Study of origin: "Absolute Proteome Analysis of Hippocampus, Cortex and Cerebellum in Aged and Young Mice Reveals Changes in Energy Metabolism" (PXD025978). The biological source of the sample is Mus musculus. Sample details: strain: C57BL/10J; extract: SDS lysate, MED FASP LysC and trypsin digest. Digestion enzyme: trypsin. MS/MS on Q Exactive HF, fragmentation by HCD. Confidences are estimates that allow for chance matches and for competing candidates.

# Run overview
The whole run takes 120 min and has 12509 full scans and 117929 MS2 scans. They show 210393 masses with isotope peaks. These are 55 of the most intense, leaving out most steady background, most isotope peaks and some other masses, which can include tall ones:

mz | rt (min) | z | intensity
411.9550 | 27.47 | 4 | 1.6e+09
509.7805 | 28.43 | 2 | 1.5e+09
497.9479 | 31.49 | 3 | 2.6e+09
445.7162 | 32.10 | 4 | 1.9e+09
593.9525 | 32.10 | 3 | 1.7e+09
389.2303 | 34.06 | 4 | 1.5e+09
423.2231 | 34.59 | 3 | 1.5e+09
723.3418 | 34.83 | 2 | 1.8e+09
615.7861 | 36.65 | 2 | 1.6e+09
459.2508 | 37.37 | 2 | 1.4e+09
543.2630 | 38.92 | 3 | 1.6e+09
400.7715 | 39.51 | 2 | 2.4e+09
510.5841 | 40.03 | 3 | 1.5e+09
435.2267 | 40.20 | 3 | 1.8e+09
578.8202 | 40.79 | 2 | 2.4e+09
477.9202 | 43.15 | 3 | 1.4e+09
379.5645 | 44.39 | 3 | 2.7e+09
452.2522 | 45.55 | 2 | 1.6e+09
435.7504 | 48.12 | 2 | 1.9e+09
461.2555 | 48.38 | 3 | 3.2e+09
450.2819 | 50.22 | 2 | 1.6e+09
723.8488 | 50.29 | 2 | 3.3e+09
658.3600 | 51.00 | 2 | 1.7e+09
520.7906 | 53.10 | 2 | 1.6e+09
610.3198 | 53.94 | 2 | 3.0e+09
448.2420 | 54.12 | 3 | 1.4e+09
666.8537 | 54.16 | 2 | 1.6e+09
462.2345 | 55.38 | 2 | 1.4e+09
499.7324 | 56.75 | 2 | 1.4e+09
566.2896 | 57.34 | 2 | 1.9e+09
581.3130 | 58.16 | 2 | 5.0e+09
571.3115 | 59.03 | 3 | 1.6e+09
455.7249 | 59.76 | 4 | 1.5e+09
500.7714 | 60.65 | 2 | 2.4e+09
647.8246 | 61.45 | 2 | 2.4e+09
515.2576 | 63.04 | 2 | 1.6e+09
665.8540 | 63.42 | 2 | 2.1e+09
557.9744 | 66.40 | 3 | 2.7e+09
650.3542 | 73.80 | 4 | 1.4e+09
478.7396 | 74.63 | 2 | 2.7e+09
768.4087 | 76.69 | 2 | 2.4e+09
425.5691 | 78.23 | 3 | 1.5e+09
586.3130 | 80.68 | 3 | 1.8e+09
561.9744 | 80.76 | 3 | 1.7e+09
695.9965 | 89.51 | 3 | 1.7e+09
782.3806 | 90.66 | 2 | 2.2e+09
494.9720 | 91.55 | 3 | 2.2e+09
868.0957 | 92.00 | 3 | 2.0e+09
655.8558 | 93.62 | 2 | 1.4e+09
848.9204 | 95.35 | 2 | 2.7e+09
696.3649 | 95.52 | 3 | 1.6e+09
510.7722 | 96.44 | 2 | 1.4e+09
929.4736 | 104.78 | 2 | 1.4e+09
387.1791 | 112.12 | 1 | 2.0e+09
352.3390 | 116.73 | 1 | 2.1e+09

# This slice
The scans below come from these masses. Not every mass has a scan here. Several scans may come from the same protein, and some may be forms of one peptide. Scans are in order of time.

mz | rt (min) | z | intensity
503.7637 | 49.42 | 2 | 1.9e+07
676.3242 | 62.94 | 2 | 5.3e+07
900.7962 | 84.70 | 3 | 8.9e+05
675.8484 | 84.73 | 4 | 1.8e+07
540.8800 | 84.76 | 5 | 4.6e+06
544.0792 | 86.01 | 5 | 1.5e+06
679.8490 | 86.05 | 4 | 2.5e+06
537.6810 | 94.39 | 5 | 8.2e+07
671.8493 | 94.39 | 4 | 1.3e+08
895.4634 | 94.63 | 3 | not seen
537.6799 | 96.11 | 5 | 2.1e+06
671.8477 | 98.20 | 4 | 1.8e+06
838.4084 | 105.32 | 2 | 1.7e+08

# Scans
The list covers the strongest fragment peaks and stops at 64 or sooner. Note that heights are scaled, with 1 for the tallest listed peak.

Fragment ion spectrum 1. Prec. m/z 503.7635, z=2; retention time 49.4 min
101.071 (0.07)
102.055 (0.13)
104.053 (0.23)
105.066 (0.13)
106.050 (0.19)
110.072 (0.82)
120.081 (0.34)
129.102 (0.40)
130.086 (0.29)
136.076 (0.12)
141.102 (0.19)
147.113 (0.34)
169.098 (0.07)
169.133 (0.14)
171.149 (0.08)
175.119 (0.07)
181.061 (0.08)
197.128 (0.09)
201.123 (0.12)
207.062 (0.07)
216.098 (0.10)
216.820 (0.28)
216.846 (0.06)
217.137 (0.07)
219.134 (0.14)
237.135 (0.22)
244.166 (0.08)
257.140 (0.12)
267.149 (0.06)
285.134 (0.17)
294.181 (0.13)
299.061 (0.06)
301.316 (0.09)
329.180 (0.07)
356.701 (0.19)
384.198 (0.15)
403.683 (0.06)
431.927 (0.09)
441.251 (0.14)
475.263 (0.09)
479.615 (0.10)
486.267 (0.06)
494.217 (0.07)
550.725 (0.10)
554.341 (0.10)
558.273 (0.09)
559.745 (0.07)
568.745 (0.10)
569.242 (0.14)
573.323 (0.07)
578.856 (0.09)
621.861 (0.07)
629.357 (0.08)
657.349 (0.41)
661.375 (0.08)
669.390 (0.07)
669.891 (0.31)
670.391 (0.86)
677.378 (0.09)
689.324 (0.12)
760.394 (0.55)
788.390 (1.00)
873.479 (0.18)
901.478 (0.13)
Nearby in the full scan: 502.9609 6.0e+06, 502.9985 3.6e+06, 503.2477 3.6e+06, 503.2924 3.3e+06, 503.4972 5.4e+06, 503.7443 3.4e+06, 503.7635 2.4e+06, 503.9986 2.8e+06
Peak assignments: 106.050 -> y1; 219.134 -> y2; 554.341 -> b5; 657.349 -> b6; 329.180 -> b6++; 788.390 -> b7; 901.478 -> b8; 201.123 -> y2-H2O; 629.357 -> a6; 760.394 -> a7; 873.479 -> a8; 101.071 -> imm Q; 104.053 -> imm M
Best match: VQRAVCMLS
Confidence in the match: very likely, 95%
Runners-up: none close
Protein: Tubulin alpha-1A chain (Tuba1a, P68369) (or a close relative)

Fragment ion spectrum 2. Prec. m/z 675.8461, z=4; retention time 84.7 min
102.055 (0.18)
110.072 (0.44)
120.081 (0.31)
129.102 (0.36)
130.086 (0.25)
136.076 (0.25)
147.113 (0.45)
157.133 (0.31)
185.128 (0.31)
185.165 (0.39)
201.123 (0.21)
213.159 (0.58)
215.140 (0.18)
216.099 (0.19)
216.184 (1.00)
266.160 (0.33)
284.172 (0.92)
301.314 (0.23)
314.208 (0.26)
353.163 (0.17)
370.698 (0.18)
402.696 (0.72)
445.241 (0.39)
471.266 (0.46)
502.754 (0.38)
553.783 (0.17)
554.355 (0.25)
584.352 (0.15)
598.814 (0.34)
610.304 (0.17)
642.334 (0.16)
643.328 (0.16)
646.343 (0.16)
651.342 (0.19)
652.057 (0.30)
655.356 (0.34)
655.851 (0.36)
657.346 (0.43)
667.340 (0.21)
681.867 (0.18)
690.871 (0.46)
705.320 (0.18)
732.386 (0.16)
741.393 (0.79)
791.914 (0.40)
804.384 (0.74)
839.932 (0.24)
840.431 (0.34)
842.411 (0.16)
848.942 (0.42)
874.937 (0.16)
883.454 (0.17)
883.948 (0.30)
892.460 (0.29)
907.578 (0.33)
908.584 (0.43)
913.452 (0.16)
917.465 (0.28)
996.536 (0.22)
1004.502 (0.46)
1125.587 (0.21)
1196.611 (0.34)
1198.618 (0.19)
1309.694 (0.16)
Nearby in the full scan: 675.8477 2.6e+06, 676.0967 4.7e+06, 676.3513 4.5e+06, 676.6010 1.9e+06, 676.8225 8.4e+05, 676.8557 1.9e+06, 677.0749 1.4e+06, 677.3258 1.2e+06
Peak assignments: 147.113 -> y1; 284.172 -> y2; 996.536 -> y8; 1125.587 -> y9; 1196.611 -> y10; 598.814 -> y10++; 1309.694 -> y11; 655.356 -> y11++; 690.871 -> y12++; 741.393 -> y13++; 791.914 -> y14++; 848.942 -> y15++; 892.460 -> y16++; 657.346 -> b6; 804.384 -> b7; 402.696 -> b7++; 917.465 -> b8; 1004.502 -> b9; 502.754 -> b9++; 610.304 -> b11++; 129.102 -> y1-H2O; 130.086 -> y1-NH3; 266.160 -> y2-H2O; 646.343 -> y11-H2O++; 681.867 -> y12-H2O++; 732.386 -> y13-H2O++; 839.932 -> y15-H2O++; 840.431 -> y15-NH3++; 883.454 -> y16-H2O++; 883.948 -> y16-NH3++; 157.133 -> AI-CO internal; 185.128 -> AI internal; 201.123 -> LS internal; 216.099 -> NT internal; 102.055 -> imm E; 110.072 -> imm H
Best match: VQRAVCM[Oxidation]LSNTTAIAEAWARLDHK
Confidence in the match: near certain, 99%
Runners-up: none close
Protein: Tubulin alpha-1A chain (Tuba1a, P68369) (or a close relative)

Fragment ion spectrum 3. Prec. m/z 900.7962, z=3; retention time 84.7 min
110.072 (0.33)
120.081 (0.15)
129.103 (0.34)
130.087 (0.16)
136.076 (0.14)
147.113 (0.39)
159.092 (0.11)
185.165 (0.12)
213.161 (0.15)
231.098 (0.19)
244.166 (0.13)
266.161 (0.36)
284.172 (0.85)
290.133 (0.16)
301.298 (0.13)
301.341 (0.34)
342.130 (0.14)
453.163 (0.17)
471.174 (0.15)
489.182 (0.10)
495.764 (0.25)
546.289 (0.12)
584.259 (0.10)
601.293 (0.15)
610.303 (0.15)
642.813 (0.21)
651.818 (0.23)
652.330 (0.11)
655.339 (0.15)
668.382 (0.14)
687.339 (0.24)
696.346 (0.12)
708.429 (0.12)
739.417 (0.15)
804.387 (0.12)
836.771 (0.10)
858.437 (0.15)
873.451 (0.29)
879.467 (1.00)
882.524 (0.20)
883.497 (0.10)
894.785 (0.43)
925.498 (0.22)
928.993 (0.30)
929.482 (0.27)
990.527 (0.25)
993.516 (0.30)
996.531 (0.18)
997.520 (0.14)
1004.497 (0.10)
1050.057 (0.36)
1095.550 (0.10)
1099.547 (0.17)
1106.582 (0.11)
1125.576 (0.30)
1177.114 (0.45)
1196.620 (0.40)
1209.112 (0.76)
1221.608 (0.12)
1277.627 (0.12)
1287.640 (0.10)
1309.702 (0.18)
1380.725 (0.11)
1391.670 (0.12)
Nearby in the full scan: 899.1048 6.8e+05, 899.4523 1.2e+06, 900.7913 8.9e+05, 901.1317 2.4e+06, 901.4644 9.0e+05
Same neutral mass as scan 2, at another charge and at about the same time. The peaks in common include scan 2's b9, b11++, y1, y2, y8, y9, y10 and y11.
Peak assignments: 147.113 -> y1; 284.172 -> y2; 668.382 -> y5; 739.417 -> y6; 925.498 -> y7; 996.531 -> y8; 1125.576 -> y9; 1196.620 -> y10; 1309.702 -> y11; 1380.725 -> y12; 804.387 -> b7; 1004.497 -> b9; 610.303 -> b11++; 1391.670 -> b13; 696.346 -> b13++; 1209.112 -> b22++; 1277.627 -> b23++; 129.103 -> y1-H2O; 130.087 -> y1-NH3; 266.161 -> y2-H2O; 601.293 -> b11-H2O++; 651.818 -> b12-H2O++; 687.339 -> b13-H2O++; 879.467 -> p-CH4SO+++; 894.785 -> p-H2O+++; 110.072 -> imm H; 159.092 -> imm W
Best match: VQRAVCM[Oxidation]LSNTTAIAEAWARLDHK
Confidence in the match: near certain, 99%
Runners-up: none close
Protein: Tubulin alpha-1A chain (Tuba1a, P68369) (or a close relative)

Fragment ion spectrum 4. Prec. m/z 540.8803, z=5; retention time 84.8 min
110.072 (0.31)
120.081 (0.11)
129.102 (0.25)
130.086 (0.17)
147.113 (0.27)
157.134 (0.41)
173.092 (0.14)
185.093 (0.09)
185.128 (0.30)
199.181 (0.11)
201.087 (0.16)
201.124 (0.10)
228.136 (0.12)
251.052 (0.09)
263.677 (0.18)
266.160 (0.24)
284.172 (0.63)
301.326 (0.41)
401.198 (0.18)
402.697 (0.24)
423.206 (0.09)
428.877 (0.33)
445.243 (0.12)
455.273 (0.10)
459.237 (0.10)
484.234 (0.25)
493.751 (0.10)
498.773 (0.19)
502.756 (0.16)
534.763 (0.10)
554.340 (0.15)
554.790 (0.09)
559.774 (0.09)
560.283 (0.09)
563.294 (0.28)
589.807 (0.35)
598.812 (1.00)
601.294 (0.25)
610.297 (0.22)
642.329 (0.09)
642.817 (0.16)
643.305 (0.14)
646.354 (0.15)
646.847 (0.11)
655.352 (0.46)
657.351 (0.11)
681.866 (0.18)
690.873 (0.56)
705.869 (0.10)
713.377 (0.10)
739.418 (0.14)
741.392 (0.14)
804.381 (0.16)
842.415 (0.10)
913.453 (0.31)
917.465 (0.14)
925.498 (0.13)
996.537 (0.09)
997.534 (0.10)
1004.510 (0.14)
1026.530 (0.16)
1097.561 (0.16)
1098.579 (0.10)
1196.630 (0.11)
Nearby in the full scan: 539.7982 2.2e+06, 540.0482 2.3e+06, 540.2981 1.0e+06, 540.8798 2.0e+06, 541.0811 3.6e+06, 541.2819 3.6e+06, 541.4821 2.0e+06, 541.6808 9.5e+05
The same neutral mass as scan 3, in a different charge state and at about the same time. Recurring here: that scan's b9, b11++, y1, y2, y6, y7, y8 and y10.
Peak assignments: 147.113 -> y1; 284.172 -> y2; 739.418 -> y6; 925.498 -> y7; 996.537 -> y8; 498.773 -> y8++; 563.294 -> y9++; 1196.630 -> y10; 598.812 -> y10++; 655.352 -> y11++; 690.873 -> y12++; 741.392 -> y13++; 228.136 -> b2; 455.273 -> b4; 554.340 -> b5; 657.351 -> b6; 804.381 -> b7; 402.697 -> b7++; 917.465 -> b8; 459.237 -> b8++; 1004.510 -> b9; 502.756 -> b9++; 559.774 -> b10++; 610.297 -> b11++; 129.102 -> y1-H2O; 130.086 -> y1-NH3; 266.160 -> y2-H2O; 554.790 -> y9-NH3++; 589.807 -> y10-H2O++; 646.354 -> y11-H2O++; 646.847 -> y11-NH3++; 681.866 -> y12-H2O++; 493.751 -> b9-H2O++; 601.294 -> b11-H2O++; 157.134 -> AI-CO internal; 173.092 -> TA internal; 185.128 -> AI internal; 201.087 -> AE internal; 201.124 -> LS internal; 251.052 -> CM[Oxidation] internal; 110.072 -> imm H; 997.534 -> y8 isotope
Best match: VQRAVCM[Oxidation]LSNTTAIAEAWARLDHK
Confidence in the match: near certain, 99%
Runners-up: none close
Protein: Tubulin alpha-1A chain (Tuba1a, P68369) (or a close relative)

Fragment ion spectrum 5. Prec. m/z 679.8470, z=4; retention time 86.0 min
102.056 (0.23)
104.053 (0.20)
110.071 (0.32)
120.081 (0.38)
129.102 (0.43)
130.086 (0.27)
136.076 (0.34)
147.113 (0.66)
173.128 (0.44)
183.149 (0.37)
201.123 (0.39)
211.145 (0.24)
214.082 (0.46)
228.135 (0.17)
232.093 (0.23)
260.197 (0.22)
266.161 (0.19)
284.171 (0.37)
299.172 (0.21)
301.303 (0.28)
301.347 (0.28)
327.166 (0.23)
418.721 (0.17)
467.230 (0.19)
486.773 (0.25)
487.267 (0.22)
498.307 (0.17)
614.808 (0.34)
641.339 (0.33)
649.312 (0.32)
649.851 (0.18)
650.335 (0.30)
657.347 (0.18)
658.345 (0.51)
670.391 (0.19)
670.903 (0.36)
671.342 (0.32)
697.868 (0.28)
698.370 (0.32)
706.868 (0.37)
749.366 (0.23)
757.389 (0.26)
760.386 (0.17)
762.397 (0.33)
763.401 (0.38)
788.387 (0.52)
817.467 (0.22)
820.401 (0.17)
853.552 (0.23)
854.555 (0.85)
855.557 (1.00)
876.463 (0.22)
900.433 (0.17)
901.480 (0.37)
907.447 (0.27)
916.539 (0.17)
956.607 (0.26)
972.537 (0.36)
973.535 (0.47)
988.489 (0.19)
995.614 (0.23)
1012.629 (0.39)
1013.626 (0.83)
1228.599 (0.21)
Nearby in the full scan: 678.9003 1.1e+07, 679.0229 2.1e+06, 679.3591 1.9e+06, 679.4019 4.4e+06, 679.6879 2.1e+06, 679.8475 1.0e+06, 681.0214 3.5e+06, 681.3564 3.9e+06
Peak assignments: 147.113 -> y1; 284.171 -> y2; 1228.599 -> y10; 614.808 -> y10++; 671.342 -> y11++; 706.868 -> y12++; 757.389 -> y13++; 228.135 -> b2; 657.347 -> b6; 788.387 -> b7; 901.480 -> b8; 988.489 -> b9; 129.102 -> y1-H2O; 130.086 -> y1-NH3; 266.161 -> y2-H2O; 697.868 -> y12-H2O++; 102.056 -> imm E; 104.053 -> imm M; 110.071 -> imm H; 698.370 -> y12-H2O++ isotope
Best match: VQRAVCMLSNTTAIAEAW[Dioxidation]ARLDHK
Confidence in the match: long shot, 35%
Runners-up: none close
Protein: Tubulin alpha-1A chain (Tuba1a, P68369) (or a close relative), if the peptide is right

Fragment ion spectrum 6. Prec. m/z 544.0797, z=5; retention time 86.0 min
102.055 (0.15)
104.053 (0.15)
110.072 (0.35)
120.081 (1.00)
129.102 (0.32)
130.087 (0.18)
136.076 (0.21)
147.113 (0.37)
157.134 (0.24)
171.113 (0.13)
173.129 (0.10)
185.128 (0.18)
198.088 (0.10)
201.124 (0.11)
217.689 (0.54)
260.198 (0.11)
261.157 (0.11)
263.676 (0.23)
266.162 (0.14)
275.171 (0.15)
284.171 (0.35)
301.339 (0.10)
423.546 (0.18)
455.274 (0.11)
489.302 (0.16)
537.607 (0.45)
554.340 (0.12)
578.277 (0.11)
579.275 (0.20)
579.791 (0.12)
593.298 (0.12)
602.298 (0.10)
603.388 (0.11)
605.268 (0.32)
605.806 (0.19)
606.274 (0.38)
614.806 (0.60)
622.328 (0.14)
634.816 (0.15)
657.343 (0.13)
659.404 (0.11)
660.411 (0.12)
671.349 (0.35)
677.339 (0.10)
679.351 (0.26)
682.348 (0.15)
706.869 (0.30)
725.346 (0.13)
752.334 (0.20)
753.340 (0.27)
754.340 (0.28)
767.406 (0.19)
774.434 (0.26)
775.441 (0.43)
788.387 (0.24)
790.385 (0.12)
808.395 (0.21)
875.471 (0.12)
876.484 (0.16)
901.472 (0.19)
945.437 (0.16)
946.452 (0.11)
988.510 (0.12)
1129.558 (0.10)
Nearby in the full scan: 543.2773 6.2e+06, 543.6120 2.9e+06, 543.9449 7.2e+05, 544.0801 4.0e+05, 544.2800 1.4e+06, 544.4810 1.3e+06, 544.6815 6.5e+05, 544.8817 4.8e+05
Compared with scan 4, the neutral mass is about 16.00 Da heavier. Shared peaks include scan 4's b4, b5, b6, y1 and y2.
Peak assignments: 147.113 -> y1; 284.171 -> y2; 614.806 -> y10++; 671.349 -> y11++; 706.869 -> y12++; 455.274 -> b4; 554.340 -> b5; 657.343 -> b6; 788.387 -> b7; 901.472 -> b8; 988.510 -> b9; 602.298 -> b11++; 129.102 -> y1-H2O; 130.087 -> y1-NH3; 266.162 -> y2-H2O; 605.806 -> y10-H2O++; 593.298 -> b11-H2O++; 102.055 -> imm E; 104.053 -> imm M; 110.072 -> imm H
Best match: VQRAVCMLSNTTAIAEAW[Dioxidation]ARLDHK
Confidence in the match: likely, 80%
Runners-up: none close
Protein: Tubulin alpha-1A chain (Tuba1a, P68369) (or a close relative), if the peptide is right

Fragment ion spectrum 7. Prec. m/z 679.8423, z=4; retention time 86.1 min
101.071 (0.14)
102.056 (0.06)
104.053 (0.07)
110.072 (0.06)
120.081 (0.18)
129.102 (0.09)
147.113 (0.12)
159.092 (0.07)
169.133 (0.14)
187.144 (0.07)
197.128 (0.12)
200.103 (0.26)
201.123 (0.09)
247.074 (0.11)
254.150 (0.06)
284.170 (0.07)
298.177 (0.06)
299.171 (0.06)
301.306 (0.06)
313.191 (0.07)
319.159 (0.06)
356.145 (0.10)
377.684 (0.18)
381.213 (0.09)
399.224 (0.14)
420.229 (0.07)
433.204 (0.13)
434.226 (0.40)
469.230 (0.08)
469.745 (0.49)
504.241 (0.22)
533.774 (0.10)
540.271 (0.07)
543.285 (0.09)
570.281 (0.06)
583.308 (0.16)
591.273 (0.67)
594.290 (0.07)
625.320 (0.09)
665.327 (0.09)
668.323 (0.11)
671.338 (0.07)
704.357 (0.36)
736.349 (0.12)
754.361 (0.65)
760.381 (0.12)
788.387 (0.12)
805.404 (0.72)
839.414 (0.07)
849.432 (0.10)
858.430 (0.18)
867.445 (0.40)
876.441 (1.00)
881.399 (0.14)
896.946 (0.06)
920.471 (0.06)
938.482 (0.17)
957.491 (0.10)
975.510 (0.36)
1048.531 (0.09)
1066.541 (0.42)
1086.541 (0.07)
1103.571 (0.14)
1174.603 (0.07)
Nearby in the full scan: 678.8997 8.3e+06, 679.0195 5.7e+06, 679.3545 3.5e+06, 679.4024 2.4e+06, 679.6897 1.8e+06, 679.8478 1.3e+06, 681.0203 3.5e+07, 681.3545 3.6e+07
Peak assignments: 147.113 -> y1; 284.170 -> y2; 200.103 -> y3++; 957.491 -> y7; 671.338 -> y11++; 788.387 -> b7; 129.102 -> y1-H2O; 570.281 -> y9-H2O++; 101.071 -> imm Q; 102.056 -> imm E; 104.053 -> imm M; 110.072 -> imm H; 159.092 -> imm W
Best match: VQRAVCMLSNTTAIAEAW[Dioxidation]ARLDHK
Confidence in the match: long shot, 35%
Runners-up: none close
Protein: Tubulin alpha-1A chain (Tuba1a, P68369) (or a close relative), if the peptide is right

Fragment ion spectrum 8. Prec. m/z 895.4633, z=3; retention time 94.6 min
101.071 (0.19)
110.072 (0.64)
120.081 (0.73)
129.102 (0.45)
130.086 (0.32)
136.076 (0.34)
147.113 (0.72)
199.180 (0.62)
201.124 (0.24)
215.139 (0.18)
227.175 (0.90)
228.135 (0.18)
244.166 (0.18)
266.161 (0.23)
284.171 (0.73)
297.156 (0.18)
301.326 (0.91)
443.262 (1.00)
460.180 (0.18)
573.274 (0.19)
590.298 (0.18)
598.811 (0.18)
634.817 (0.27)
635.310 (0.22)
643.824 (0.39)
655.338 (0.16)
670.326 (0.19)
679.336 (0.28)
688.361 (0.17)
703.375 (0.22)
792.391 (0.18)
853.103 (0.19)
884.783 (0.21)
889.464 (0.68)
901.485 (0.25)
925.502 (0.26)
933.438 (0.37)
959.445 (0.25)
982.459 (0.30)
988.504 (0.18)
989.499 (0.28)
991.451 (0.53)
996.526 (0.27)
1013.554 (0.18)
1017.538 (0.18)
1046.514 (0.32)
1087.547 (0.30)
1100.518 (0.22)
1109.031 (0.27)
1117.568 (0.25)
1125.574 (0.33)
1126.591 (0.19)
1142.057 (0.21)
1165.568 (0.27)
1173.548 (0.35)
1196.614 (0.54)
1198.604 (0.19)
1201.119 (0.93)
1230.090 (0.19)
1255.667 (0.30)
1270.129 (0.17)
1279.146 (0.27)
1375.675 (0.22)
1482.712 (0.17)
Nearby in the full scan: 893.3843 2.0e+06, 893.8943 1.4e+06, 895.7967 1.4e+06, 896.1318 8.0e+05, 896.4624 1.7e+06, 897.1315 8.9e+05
Against scan 2, this peptide measures about 15.99 Da lighter. Recurring here: that scan's y1, y2, y8, y9, y10 and y10++. Moved by the same mass: that scan's b8 to 901.485, b9 to 988.504.
Peak assignments: 147.113 -> y1; 284.171 -> y2; 925.502 -> y7; 996.526 -> y8; 1125.574 -> y9; 1196.614 -> y10; 598.811 -> y10++; 228.135 -> b2; 901.485 -> b8; 988.504 -> b9; 1375.675 -> b13; 1201.119 -> b22++; 129.102 -> y1-H2O; 130.086 -> y1-NH3; 266.161 -> y2-H2O; 590.298 -> y10-NH3++; 1142.057 -> y21-H2O++; 643.824 -> b12-H2O++; 679.336 -> b13-H2O++; 889.464 -> p-H2O+++; 101.071 -> imm Q; 110.072 -> imm H
Best match: VQRAVCMLSNTTAIAEAWARLDHK
Confidence in the match: very likely, 90%
Runners-up: none close
Protein: Tubulin alpha-1A chain (Tuba1a, P68369) (or a close relative)
Apparently also in the isolation window: LLIEMEQRLEQGQAIDDLM[Oxidation]PAQK (3+, m/z 895.79): 227.175 -> b2; 443.262 -> y4; 703.375 -> y6; 933.438 -> y8; 1046.514 -> y9; 1255.667 -> b10

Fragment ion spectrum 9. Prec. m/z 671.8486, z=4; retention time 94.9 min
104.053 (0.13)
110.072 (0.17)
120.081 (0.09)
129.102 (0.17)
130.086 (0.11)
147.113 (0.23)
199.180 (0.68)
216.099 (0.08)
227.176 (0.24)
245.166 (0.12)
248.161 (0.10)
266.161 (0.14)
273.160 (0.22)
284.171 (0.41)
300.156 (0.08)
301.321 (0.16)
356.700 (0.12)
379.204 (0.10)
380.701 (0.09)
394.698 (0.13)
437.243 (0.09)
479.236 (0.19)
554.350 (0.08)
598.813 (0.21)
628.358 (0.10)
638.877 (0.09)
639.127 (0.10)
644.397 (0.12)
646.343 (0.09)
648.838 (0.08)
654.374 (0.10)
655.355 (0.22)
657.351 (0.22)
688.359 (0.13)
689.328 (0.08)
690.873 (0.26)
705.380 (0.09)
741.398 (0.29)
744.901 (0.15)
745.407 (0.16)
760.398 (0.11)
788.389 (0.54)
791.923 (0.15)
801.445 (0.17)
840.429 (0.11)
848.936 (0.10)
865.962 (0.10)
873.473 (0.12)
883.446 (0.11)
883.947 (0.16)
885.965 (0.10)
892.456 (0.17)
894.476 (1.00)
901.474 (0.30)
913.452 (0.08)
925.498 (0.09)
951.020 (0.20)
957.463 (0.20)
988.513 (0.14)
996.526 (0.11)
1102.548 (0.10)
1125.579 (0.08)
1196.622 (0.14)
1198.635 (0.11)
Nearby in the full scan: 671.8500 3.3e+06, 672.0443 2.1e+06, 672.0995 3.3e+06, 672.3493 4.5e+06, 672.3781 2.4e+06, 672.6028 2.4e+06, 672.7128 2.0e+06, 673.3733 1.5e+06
Same neutral mass as scan 8, at another charge and at about the same time. Shared peaks include that scan's b9, y1, y2, y7, y8, y9, y10 and y10++.
Peak assignments: 147.113 -> y1; 284.171 -> y2; 925.498 -> y7; 996.526 -> y8; 1125.579 -> y9; 1196.622 -> y10; 598.813 -> y10++; 655.355 -> y11++; 437.243 -> y11+++; 690.873 -> y12++; 741.398 -> y13++; 791.923 -> y14++; 848.936 -> y15++; 892.456 -> y16++; 657.351 -> b6; 788.389 -> b7; 394.698 -> b7++; 901.474 -> b8; 988.513 -> b9; 1102.548 -> b10; 129.102 -> y1-H2O; 130.086 -> y1-NH3; 266.161 -> y2-H2O; 646.343 -> y11-H2O++; 840.429 -> y15-NH3++; 883.446 -> y16-H2O++; 883.947 -> y16-NH3++; 760.398 -> a7; 216.099 -> NT internal; 104.053 -> imm M; 110.072 -> imm H
Best match: VQRAVCMLSNTTAIAEAWARLDHK
Confidence in the match: near certain, 99%
Runners-up: none close
Protein: Tubulin alpha-1A chain (Tuba1a, P68369) (or a close relative)

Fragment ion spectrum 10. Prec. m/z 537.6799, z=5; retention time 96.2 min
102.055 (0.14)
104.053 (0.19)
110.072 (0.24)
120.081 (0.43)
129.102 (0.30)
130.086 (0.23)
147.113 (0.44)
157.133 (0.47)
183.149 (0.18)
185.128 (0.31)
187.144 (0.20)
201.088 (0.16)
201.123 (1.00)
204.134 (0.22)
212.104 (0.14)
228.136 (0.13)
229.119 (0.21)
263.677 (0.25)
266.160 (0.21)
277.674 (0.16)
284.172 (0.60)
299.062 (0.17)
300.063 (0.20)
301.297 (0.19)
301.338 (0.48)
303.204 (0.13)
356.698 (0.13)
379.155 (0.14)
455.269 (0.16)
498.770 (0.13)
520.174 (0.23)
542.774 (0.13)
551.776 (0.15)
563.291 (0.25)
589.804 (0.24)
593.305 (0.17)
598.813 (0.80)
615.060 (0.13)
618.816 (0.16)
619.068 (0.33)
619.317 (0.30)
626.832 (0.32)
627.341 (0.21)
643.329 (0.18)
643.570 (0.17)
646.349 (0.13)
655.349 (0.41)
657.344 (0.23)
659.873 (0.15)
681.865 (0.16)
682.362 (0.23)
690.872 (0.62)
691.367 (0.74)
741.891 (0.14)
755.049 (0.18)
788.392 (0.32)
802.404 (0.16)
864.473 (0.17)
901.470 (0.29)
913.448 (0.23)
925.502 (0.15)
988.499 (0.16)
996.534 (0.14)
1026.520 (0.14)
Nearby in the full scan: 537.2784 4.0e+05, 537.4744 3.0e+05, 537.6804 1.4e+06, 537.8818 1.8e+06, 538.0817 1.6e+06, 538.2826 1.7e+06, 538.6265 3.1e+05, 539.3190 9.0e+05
Same neutral mass as scan 9, in a different charge state. Recurring here: scan 9's b9, y1, y2, y7, y8, y10++, y11++ and y12++.
Peak assignments: 147.113 -> y1; 284.172 -> y2; 925.502 -> y7; 996.534 -> y8; 498.770 -> y8++; 563.291 -> y9++; 598.813 -> y10++; 655.349 -> y11++; 690.872 -> y12++; 228.136 -> b2; 455.269 -> b4; 277.674 -> b5++; 657.344 -> b6; 788.392 -> b7; 901.470 -> b8; 988.499 -> b9; 551.776 -> b10++; 129.102 -> y1-H2O; 130.086 -> y1-NH3; 266.160 -> y2-H2O; 589.804 -> y10-H2O++; 646.349 -> y11-H2O++; 681.865 -> y12-H2O++; 682.362 -> y12-NH3++; 542.774 -> b10-H2O++; 593.305 -> b11-H2O++; 157.133 -> AI-CO internal; 185.128 -> AI internal; 201.088 -> AE internal; 201.123 -> LS internal; 229.119 -> LD internal; 102.055 -> imm E; 104.053 -> imm M; 110.072 -> imm H
Best match: VQRAVCMLSNTTAIAEAWARLDHK
Confidence in the match: near certain, 99%
Runners-up: none close
Protein: Tubulin alpha-1A chain (Tuba1a, P68369) (or a close relative)

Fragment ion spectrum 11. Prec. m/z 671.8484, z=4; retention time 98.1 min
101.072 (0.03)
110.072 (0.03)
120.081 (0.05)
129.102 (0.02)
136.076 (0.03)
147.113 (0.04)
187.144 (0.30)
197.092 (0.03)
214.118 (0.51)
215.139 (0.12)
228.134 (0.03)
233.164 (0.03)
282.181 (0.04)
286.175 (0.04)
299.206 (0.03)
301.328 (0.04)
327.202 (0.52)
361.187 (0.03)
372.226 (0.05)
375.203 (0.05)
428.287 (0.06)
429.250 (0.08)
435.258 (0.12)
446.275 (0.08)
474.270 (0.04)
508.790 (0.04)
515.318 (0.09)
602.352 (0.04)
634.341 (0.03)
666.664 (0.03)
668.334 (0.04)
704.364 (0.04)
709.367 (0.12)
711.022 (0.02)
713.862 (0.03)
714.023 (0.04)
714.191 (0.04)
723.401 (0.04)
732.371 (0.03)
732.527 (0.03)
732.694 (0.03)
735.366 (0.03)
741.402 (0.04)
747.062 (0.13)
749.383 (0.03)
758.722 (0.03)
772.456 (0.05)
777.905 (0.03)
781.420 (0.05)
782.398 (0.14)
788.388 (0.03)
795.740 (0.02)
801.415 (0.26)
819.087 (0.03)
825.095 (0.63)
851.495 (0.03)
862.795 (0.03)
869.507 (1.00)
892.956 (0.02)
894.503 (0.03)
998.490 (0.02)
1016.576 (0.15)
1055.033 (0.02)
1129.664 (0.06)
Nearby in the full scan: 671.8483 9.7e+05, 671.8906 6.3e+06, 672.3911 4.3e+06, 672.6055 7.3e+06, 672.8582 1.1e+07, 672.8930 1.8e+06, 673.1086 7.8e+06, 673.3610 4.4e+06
The same precursor as scan 9, but 3 min later. Shared peaks include that scan's b7, y1 and y13++.
Peak assignments: 147.113 -> y1; 741.402 -> y13++; 711.022 -> y19+++; 228.134 -> b2; 788.388 -> b7; 129.102 -> y1-H2O; 101.072 -> imm Q; 110.072 -> imm H
Best match: VQRAVCMLSNTTAIAEAWARLDHK
Confidence in the match: toss-up, 60%
Runners-up: none close
Protein: Tubulin alpha-1A chain (Tuba1a, P68369) (or a close relative), if the peptide is right
Apparently also in the isolation window: VNLFPGLSPSALK (2+, m/z 671.89): 214.118 -> b2; 327.202 -> b3; 474.270 -> b4; 515.318 -> y5; 602.352 -> y6; 772.456 -> y8; 869.507 -> y9; 1016.576 -> y10; 1129.664 -> y11

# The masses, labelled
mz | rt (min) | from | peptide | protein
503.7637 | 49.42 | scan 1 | VQRAVCMLS | Tuba1a (or a close relative)
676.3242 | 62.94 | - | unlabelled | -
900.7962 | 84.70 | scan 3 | VQRAVCM[Oxidation]LSNTTAIAEAWARLDHK | Tuba1a (or a close relative)
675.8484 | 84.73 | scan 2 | VQRAVCM[Oxidation]LSNTTAIAEAWARLDHK | Tuba1a (or a close relative)
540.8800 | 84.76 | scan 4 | VQRAVCM[Oxidation]LSNTTAIAEAWARLDHK | Tuba1a (or a close relative)
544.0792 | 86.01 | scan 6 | VQRAVCMLSNTTAIAEAW[Dioxidation]ARLDHK (uncertain) | Tuba1a (or a close relative), if the peptide is right
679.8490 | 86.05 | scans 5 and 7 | VQRAVCMLSNTTAIAEAW[Dioxidation]ARLDHK (only a guess) | Tuba1a (or a close relative), if the peptide is right
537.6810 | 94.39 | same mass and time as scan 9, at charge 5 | VQRAVCMLSNTTAIAEAWARLDHK | Tuba1a (or a close relative)
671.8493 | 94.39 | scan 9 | VQRAVCMLSNTTAIAEAWARLDHK | Tuba1a (or a close relative)
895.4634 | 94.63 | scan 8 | VQRAVCMLSNTTAIAEAWARLDHK | Tuba1a (or a close relative)
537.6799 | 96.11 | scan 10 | VQRAVCMLSNTTAIAEAWARLDHK | Tuba1a (or a close relative)
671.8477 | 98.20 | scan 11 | VQRAVCMLSNTTAIAEAWARLDHK (uncertain) | Tuba1a (or a close relative), if the peptide is right
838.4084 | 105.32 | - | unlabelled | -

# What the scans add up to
- Scans 1, 2, 3, 4, 8, 9 and 10: 2 peptides of Tubulin alpha-1A chain (Tuba1a, P68369). These scans cover residues 371-394 of its 451 residues. Each could also come from a close relative. Scans 5, 6, 7 and 11 may belong here too.